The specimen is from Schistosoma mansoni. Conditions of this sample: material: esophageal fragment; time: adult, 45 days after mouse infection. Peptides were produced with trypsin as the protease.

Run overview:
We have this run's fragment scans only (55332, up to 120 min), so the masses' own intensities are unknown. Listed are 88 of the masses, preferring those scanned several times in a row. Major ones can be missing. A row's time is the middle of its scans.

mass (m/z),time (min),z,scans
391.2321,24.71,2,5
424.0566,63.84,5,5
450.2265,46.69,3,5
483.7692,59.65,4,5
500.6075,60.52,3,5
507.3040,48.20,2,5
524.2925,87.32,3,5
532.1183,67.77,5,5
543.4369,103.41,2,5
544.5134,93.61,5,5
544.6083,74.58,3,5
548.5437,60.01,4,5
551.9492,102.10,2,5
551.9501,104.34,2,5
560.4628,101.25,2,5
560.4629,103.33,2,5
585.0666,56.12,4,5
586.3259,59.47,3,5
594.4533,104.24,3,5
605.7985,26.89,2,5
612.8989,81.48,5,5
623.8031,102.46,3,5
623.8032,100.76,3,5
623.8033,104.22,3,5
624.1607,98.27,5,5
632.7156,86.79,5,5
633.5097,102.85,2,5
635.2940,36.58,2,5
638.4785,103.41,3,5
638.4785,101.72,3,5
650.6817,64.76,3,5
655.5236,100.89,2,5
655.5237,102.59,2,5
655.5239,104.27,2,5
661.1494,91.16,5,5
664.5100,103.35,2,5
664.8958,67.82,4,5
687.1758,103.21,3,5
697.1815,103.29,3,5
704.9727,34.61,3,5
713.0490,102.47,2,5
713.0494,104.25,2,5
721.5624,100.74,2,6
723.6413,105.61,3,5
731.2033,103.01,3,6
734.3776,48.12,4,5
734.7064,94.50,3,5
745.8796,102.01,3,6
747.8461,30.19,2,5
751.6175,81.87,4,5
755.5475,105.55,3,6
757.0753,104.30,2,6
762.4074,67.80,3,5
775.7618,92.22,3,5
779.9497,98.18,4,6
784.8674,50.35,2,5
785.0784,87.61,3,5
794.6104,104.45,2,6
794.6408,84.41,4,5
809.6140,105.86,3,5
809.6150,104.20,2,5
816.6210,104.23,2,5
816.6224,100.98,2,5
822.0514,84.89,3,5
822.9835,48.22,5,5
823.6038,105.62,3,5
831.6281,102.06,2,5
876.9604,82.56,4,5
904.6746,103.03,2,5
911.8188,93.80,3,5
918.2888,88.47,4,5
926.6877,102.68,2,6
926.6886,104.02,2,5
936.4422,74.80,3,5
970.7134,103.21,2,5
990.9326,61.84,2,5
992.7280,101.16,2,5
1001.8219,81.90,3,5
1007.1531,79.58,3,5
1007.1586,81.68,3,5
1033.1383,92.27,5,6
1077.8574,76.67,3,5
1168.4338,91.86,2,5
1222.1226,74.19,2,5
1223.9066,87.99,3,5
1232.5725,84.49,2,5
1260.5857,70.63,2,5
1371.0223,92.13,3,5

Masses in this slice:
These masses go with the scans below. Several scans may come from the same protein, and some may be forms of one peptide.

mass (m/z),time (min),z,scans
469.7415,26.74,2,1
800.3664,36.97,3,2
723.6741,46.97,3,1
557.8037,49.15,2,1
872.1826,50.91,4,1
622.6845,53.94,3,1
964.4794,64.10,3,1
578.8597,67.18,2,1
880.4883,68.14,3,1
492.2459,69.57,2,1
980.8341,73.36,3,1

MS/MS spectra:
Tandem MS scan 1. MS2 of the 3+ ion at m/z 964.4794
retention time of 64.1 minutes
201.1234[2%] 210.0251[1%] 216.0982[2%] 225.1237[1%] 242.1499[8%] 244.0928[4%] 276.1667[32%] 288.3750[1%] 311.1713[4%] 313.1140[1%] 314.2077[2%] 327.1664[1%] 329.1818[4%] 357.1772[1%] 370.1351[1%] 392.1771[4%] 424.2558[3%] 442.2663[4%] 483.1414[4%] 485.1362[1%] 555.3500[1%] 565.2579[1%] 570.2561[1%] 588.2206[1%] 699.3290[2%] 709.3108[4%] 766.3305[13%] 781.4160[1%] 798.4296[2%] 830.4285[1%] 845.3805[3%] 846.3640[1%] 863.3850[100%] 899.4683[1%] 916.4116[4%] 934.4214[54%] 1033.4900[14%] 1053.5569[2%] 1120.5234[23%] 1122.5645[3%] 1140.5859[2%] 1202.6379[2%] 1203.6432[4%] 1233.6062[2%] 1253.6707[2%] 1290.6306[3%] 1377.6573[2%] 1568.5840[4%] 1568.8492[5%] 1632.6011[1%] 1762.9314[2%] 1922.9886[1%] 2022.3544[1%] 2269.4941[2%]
Top candidate: IQSLLDQTATSIQDSGLSVAPGGSSSDTR
Probability correct: 99%
Marked peaks:
201.1234 internal SL
216.0982 internal QS
225.1237 b2-17
242.1499 b2
244.0928 internal DQ
276.1667 y2
311.1713 b3-18
314.2077 internal SLL
329.1818 b3
357.1772 internal LDQ
424.2558 b4-18
442.2663 b4
555.3500 b5
565.2579 y5
709.3108 y7
766.3305 y8
781.4160 b7-17
798.4296 b7
845.3805 y9-18
846.3640 y9-17
863.3850 y9
916.4116 y10-18
934.4214 y10
1033.4900 y11
1053.5569 b10-18
1120.5234 y12
1140.5859 b11-18
1233.6062 y13
1253.6707 b12-18
1290.6306 y14
1377.6573 y15

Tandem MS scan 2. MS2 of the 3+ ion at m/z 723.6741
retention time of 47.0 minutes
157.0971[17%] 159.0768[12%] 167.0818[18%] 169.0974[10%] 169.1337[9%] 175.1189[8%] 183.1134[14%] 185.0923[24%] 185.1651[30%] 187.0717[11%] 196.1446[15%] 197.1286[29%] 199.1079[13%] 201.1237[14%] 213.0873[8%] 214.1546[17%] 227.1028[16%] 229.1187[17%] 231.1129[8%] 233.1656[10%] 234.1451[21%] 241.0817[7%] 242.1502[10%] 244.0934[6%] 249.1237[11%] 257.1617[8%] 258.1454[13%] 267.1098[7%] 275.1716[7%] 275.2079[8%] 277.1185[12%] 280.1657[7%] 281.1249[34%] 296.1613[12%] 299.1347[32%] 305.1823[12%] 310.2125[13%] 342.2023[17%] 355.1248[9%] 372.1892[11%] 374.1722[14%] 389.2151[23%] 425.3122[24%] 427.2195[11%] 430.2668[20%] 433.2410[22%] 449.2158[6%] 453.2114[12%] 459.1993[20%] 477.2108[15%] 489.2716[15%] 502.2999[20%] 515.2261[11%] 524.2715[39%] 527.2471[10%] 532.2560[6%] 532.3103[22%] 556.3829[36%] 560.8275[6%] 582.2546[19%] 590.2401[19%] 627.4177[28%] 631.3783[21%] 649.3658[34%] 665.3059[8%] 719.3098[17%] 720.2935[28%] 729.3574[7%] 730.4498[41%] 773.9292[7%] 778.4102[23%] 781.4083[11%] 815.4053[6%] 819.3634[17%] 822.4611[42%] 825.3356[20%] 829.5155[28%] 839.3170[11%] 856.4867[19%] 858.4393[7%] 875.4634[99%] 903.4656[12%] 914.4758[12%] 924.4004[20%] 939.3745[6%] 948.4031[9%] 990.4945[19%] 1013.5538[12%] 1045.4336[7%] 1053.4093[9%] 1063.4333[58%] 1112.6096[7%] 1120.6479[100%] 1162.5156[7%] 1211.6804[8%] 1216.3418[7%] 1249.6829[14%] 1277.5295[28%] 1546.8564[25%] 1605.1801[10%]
Top candidate: QINDEHVEDVDPEFLNQK
Probability correct: 90%
Marked peaks:
214.1546 a2
242.1502 b2
257.1617 y2-18
258.1454 y2-17
275.1716 y2
372.1892 y3-17
374.1722 internal PEF
389.2151 y3
453.2114 b4-18
502.2999 y4
582.2546 b5-18
649.3658 y5
719.3098 b6-18
720.2935 b6-17
729.3574 internal PEFLNQ
778.4102 y6
819.3634 b7-17
858.4393 y7-17
875.4634 y7
948.4031 b8-17
990.4945 y8
1063.4333 b9-17
1277.5295 b11-17
Probably mixed in: LDPSNPPSLEPGHVVVVGAASK [z=3] - b2 229.1187, y2 234.1451, y3 305.1823, y5 433.2410, b5 527.2471, y6 532.3103, y7 631.3783, y8 730.4498, y9 829.5155, y12 1120.6479, y16 1546.8564

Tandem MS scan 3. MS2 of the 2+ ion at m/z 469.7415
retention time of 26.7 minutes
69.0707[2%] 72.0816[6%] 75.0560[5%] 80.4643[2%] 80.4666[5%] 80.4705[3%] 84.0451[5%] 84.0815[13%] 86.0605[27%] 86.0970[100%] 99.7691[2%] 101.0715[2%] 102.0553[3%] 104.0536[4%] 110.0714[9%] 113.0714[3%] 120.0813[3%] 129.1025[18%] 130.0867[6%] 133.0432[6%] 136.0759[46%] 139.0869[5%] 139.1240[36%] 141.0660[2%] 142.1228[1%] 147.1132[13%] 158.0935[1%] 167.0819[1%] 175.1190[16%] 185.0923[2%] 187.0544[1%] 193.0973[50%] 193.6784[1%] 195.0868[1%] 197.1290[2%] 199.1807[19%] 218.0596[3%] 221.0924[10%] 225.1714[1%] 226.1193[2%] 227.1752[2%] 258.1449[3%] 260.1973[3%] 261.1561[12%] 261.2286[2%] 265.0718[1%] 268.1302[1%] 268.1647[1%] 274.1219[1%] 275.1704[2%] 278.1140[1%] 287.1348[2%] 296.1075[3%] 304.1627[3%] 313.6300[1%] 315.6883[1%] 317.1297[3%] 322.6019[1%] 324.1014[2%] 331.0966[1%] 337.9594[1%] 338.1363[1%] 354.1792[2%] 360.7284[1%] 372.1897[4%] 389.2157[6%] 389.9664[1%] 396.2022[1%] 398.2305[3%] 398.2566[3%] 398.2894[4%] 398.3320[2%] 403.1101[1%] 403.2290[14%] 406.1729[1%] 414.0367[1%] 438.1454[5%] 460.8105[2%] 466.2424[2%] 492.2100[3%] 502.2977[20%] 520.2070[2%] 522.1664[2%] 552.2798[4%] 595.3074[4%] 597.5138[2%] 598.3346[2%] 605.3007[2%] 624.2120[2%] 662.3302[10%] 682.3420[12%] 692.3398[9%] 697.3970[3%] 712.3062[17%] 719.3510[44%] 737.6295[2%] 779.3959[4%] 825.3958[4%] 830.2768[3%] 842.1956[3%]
Top candidate: ILC[Carbamidomethyl]YNQK
Probability correct: 99%
Marked peaks:
84.0451 immonium Q-17
84.0815 immonium K-17
86.0970 immonium L/I
101.0715 immonium Q
129.1025 y1-18
130.0867 y1-17
133.0432 immonium C(cam)
136.0759 immonium Y
147.1132 y1
199.1807 a2
227.1752 b2
258.1449 y2-17
268.1302 y4-17(2+)
275.1704 y2
372.1897 y3-17
389.2157 y3
406.1729 internal YNQ
438.1454 internal C[Carbamidomethyl]YN
552.2798 y4
712.3062 y5
825.3958 y6

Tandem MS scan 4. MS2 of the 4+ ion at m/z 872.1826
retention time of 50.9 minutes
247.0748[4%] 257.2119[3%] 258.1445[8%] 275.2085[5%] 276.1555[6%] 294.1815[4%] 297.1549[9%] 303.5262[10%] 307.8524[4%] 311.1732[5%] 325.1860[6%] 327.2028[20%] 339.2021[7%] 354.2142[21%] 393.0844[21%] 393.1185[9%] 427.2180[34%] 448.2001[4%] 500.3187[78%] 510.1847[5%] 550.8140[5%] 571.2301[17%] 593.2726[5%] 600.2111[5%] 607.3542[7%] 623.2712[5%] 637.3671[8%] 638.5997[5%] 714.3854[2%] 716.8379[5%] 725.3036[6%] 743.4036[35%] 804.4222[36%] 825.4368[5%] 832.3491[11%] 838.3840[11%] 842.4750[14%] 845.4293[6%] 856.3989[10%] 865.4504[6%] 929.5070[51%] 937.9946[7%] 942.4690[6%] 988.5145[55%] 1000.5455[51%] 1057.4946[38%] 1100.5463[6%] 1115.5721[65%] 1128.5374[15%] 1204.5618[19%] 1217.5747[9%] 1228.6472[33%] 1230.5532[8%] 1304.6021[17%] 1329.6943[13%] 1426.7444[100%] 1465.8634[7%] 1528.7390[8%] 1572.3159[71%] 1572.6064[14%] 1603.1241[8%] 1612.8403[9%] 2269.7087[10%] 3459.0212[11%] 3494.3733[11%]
Top candidate: LGGSGC[Carbamidomethyl]GPVAPKPNVTSSMDFPTLDASVNEPQKK
Probability correct: 90%
Marked peaks:
247.0748 internal MD
258.1445 internal ASV
275.2085 y2
297.1549 b4-18
311.1732 internal PNV
325.1860 internal GPVA
354.2142 internal PQK
427.2180 internal PTLD
500.3187 y4
571.2301 b7-18
637.3671 internal PKPNVT
743.4036 y6
825.4368 y7-17
838.3840 b10-18
842.4750 y7
856.3989 b10
929.5070 y8
1000.5455 y9
1115.5721 y10
1228.6472 y11
1329.6943 y12
1426.7444 y13

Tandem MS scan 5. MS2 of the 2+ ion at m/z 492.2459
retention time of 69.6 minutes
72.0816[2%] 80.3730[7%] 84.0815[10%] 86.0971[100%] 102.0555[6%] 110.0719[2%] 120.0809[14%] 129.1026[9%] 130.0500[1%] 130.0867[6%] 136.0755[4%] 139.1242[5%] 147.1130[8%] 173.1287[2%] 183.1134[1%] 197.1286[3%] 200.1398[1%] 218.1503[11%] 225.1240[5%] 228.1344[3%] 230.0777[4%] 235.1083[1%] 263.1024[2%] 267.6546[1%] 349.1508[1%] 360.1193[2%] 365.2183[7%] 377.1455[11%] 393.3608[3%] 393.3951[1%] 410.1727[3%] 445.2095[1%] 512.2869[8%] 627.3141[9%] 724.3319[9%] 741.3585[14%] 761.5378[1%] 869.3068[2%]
Top candidate: [Acetyl]-SLNDFFAK
Probability correct: 99%
Marked peaks:
84.0815 immonium K-17
86.0971 immonium L/I
102.0555 a1
120.0809 immonium F
129.1026 y1-18
130.0500 b1
130.0867 y1-17
147.1130 y1
200.1398 y2-18
218.1503 y2
225.1240 b2-18
228.1344 internal LN
230.0777 internal ND
235.1083 internal DF-28
263.1024 internal DF
365.2183 y3
377.1455 internal NDF
410.1727 internal DFF
512.2869 y4
627.3141 y5
724.3319 y6-17
741.3585 y6

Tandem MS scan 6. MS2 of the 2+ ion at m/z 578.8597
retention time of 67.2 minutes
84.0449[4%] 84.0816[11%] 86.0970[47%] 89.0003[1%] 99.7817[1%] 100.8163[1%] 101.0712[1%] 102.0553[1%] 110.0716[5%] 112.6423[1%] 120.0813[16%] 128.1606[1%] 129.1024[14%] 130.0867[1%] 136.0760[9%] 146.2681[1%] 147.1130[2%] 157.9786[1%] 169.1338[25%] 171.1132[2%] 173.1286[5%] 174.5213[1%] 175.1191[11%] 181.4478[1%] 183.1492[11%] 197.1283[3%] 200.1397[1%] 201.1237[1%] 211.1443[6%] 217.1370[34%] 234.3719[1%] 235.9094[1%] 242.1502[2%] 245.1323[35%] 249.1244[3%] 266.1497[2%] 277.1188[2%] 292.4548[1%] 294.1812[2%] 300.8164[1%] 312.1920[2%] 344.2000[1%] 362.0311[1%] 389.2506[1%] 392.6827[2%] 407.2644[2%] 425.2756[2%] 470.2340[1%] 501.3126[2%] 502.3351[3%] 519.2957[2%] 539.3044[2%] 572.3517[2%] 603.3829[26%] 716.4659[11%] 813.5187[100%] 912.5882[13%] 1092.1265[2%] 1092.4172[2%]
Top candidate: LMVPLTILTR
Probability correct: 99%
Marked peaks:
86.0970 immonium L/I
169.1338 internal VP-28
175.1191 y1
183.1492 internal PL-28
197.1283 internal VP
211.1443 internal PL
217.1370 a2
245.1323 b2
294.1812 internal PLT-18
312.1920 internal PLT
344.2000 b3
389.2506 y3
407.2644 y7(2+)
425.2756 internal PLTI
502.3351 y4
603.3829 y5
716.4659 y6
813.5187 y7
912.5882 y8

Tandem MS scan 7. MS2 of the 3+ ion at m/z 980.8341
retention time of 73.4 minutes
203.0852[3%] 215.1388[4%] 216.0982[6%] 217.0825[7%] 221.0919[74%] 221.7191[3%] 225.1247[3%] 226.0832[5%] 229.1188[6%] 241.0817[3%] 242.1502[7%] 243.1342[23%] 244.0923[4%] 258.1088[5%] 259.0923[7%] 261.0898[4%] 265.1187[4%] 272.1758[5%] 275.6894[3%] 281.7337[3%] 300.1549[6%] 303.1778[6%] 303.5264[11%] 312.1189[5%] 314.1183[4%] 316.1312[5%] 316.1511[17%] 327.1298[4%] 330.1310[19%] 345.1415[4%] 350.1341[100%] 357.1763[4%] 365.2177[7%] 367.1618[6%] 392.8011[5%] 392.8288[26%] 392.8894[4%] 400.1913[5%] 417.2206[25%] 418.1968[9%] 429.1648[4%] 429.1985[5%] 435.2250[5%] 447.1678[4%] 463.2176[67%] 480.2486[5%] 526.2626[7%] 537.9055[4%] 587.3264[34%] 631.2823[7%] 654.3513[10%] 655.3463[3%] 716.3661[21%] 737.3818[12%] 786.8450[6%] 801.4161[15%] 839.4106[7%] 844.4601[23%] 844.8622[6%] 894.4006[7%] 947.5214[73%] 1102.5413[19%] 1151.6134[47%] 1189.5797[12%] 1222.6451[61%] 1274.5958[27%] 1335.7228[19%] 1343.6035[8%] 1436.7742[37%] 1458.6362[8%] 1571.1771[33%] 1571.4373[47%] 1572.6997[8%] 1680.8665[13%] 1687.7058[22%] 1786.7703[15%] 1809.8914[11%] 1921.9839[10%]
Top candidate: GYELIQSEVLENETLAGFPIKEDAFK
Probability correct: 90%
Marked peaks:
215.1388 internal TL
216.0982 internal QS
217.0825 internal SE
221.0919 b2
225.1247 internal EL-18
226.0832 internal EN-18
229.1188 internal EV
242.1502 internal IQ
243.1342 internal EL
244.0923 internal EN
316.1511 internal SEV
327.1298 internal QSE-18
345.1415 internal QSE
350.1341 b3
357.1763 internal LEN
365.2177 y3
417.2206 y7-17(2+)
435.2250 a4
463.2176 b4
480.2486 y4
737.3818 y6
947.5214 y8
1151.6134 y10
1222.6451 y11
1335.7228 y12
1436.7742 y13
1921.9839 y17

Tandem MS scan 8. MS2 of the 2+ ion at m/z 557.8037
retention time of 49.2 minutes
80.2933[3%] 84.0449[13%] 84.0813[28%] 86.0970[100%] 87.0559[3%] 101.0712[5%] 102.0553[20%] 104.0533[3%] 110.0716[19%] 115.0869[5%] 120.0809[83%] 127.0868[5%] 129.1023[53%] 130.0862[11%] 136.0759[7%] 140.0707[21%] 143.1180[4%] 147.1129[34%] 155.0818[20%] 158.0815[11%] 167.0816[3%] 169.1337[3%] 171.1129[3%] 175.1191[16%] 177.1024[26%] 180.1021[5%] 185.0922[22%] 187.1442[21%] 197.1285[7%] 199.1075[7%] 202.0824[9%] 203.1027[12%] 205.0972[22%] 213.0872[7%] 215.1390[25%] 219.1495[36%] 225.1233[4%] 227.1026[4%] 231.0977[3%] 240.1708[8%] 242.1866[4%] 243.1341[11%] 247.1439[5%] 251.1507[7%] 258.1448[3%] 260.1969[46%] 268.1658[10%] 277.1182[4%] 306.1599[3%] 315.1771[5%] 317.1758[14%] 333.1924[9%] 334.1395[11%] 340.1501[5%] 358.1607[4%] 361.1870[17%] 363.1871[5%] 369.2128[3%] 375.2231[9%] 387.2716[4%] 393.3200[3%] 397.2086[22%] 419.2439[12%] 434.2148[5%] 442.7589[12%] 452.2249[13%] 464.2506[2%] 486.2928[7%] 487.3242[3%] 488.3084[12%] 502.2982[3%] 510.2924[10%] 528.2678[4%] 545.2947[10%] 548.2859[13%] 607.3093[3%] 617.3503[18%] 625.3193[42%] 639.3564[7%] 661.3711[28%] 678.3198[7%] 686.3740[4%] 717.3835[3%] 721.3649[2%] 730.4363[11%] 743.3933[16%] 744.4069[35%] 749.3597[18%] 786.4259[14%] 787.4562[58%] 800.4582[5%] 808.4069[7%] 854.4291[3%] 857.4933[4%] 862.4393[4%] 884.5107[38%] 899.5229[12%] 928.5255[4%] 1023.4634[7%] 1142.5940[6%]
Top candidate: ETPGLEIDLK
Probability correct: 99%
Marked peaks:
84.0449 immonium E-18
84.0813 immonium K-17
86.0970 immonium L/I
102.0553 a1
129.1023 y1-18
130.0862 y1-17
147.1129 y1
203.1027 a2
213.0872 b2-18
231.0977 b2
242.1866 y2-18
260.1969 y2
268.1658 internal PGL
340.1501 internal EID-18
358.1607 internal EID
369.2128 internal TPGL
375.2231 y3
397.2086 internal PGLE
442.7589 y8(2+)
488.3084 y4
510.2924 internal PGLEI
617.3503 y5
625.3193 internal PGLEID
730.4363 y6
787.4562 y7
884.5107 y8
Probably mixed in: IHSNPEAIM[Oxidation]LELMR [z=3] - y1 175.1191, b2 251.1507, y2 306.1599, y3 419.2439, b4 452.2249, y4 548.2859, y5 661.3711, b6 678.3198, b7 749.3597, y6 808.4069, b8 862.4393

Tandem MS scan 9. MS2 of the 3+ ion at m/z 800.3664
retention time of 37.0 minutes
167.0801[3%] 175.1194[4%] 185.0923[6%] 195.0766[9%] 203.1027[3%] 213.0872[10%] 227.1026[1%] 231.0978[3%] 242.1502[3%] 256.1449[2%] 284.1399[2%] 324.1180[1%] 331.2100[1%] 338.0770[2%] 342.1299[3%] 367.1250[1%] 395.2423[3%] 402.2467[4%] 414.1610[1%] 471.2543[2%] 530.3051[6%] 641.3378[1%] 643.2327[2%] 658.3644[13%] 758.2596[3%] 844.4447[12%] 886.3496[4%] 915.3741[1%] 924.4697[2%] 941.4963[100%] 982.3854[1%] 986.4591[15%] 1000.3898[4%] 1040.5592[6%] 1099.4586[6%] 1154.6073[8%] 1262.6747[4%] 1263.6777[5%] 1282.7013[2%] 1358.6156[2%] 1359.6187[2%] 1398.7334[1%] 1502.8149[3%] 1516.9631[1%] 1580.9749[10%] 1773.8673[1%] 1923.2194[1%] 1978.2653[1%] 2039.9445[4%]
Top candidate: ETEPSNDNDDKNVPWQQAGVR
Probability correct: 99%
Marked peaks:
167.0801 internal PS-18
175.1194 y1
185.0923 internal PS
203.1027 a2
213.0872 b2-18
227.1026 internal EP
231.0978 b2
256.1449 internal PW-28
284.1399 internal PW
331.2100 y3
342.1299 b3-18
402.2467 y4
414.1610 internal PSND
471.2543 y8(2+)
530.3051 y5
641.3378 y6-17
643.2327 internal PSNDND
658.3644 y6
844.4447 y7
924.4697 y8-17
941.4963 y8
1040.5592 y9
1154.6073 y10
1282.7013 y11
2039.9445 y18

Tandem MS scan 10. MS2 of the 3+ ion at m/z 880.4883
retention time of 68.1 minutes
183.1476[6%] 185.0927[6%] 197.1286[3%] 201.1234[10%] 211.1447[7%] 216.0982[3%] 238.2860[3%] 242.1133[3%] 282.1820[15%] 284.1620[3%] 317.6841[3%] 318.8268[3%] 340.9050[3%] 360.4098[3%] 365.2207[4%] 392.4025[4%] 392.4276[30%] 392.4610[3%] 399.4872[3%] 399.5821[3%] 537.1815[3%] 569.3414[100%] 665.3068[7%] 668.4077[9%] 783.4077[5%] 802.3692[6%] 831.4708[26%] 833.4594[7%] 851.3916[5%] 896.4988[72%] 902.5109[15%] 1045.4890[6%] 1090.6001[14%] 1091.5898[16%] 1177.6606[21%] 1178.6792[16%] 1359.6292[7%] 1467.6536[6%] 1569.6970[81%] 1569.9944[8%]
Top candidate: RANPVSSALPIAISTATSAYVPPSLR
Probability correct: 90%
Marked peaks:
183.1476 internal LP-28
185.0927 internal PS
197.1286 internal PV
201.1234 internal IS
211.1447 internal LP
282.1820 internal ALP
284.1620 internal PVS
569.3414 y5
668.4077 y6
783.4077 b8
831.4708 y7
896.4988 b9
902.5109 y8
1090.6001 y10
1177.6606 b12

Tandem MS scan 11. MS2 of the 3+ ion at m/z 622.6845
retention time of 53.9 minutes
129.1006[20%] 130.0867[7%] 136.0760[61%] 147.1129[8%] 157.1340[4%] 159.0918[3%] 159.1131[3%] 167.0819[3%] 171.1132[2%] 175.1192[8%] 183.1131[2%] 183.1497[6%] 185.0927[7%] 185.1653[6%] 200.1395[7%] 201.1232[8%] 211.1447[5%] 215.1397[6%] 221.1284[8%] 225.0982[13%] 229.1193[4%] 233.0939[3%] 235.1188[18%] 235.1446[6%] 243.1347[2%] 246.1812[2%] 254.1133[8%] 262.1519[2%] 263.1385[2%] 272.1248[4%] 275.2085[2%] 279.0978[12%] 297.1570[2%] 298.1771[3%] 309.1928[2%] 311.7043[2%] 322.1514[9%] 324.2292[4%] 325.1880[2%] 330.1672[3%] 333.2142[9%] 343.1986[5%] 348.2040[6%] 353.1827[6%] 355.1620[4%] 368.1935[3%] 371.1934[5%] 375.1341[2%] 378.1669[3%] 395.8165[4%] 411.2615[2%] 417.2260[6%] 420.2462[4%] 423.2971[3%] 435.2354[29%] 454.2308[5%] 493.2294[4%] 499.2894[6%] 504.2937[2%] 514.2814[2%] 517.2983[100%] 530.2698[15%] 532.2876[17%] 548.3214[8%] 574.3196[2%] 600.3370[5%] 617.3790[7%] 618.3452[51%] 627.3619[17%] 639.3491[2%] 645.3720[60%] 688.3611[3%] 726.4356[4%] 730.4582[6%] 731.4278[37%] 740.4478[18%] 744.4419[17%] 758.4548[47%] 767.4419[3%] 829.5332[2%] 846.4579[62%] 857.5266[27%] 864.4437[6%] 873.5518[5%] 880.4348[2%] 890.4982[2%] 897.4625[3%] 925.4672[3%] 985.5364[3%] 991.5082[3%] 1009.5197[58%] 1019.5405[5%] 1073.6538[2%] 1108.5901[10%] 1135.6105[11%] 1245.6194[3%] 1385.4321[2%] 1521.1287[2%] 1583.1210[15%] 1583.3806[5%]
Top candidate: IPHSPIIVYDITPSSVK
Probability correct: 99%
Marked peaks:
129.1006 y1-18
130.0867 y1-17
136.0760 immonium Y
147.1129 y1
167.0819 internal SP-18
183.1497 a2
185.0927 internal SP
201.1232 internal DI-28
211.1447 b2
215.1397 internal IT
225.0982 internal HS
229.1193 internal DI
235.1188 internal PH
235.1446 internal VY-28
246.1812 y2
254.1133 internal PSS-18
263.1385 internal VY
272.1248 internal PSS
279.0978 internal YD
298.1771 internal SPI
322.1514 internal PHS
324.2292 internal PII
330.1672 internal DIT
333.2142 y3
348.2040 b3
371.1934 internal PSSV
378.1669 internal VYD
411.2615 internal SPII
417.2260 b4-18
420.2462 y4
423.2971 internal PIIV
435.2354 b4
493.2294 internal YDIT
499.2894 y5-18
504.2937 a5
514.2814 b5-18
517.2983 y5
532.2876 b5
600.3370 y6-18
617.3790 a6
618.3452 y6
627.3619 b6-18
645.3720 b6
730.4582 a7
731.4278 y7
740.4478 b7-18
758.4548 b7
829.5332 a8
846.4579 y8
857.5266 b8
991.5082 y9-18
1009.5197 y9
1108.5901 y10
1135.6105 b10

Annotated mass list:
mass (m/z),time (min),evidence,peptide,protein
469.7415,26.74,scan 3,ILC[Carbamidomethyl]YNQK,Aldedh domain-containing protein (A0A3Q0KEJ5)
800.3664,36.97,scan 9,ETEPSNDNDDKNVPWQQAGVR,BAT2_N domain-containing protein (A0A3Q0KCD9)
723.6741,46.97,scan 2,QINDEHVEDVDPEFLNQK,GRIP domain-containing protein (A0A3Q0KLK8)
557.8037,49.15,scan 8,ETPGLEIDLK,BAT2_N domain-containing protein (A0A3Q0KCD9)
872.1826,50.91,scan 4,LGGSGC[Carbamidomethyl]GPVAPKPNVTSSMDFPTLDASVNEPQKK,BAT2_N domain-containing protein (A0A3Q0KCD9)
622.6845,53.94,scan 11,IPHSPIIVYDITPSSVK,Aldedh domain-containing protein (A0A3Q0KEJ5)
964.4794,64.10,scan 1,IQSLLDQTATSIQDSGLSVAPGGSSSDTR,GRIP domain-containing protein (A0A3Q0KLK8)
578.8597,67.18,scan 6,LMVPLTILTR,Aldedh domain-containing protein (A0A3Q0KEJ5)
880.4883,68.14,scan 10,RANPVSSALPIAISTATSAYVPPSLR,BAT2_N domain-containing protein (A0A3Q0KCD9)
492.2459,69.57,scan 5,[Acetyl]-SLNDFFAK,BAT2_N domain-containing protein (A0A3Q0KCD9)
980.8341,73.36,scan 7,GYELIQSEVLENETLAGFPIKEDAFK,Aldedh domain-containing protein (A0A3Q0KEJ5)

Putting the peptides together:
- Scans 1 and 2: 2 peptides of GRIP domain-containing protein (A0A3Q0KLK8). These scans cover residues 81-109 and 350-367 of its 1128 residues.
- Scans 3, 6, 7 and 11: 4 peptides of Aldedh domain-containing protein (A0A3Q0KEJ5). These scans cover residues 172-181, 303-326 and 460-485 of its 655 residues.
- Scans 4, 5, 8, 9 and 10: 5 peptides of BAT2_N domain-containing protein (A0A3Q0KCD9). These scans cover residues 2-9, 140-220 and 325-334 of its 343 residues.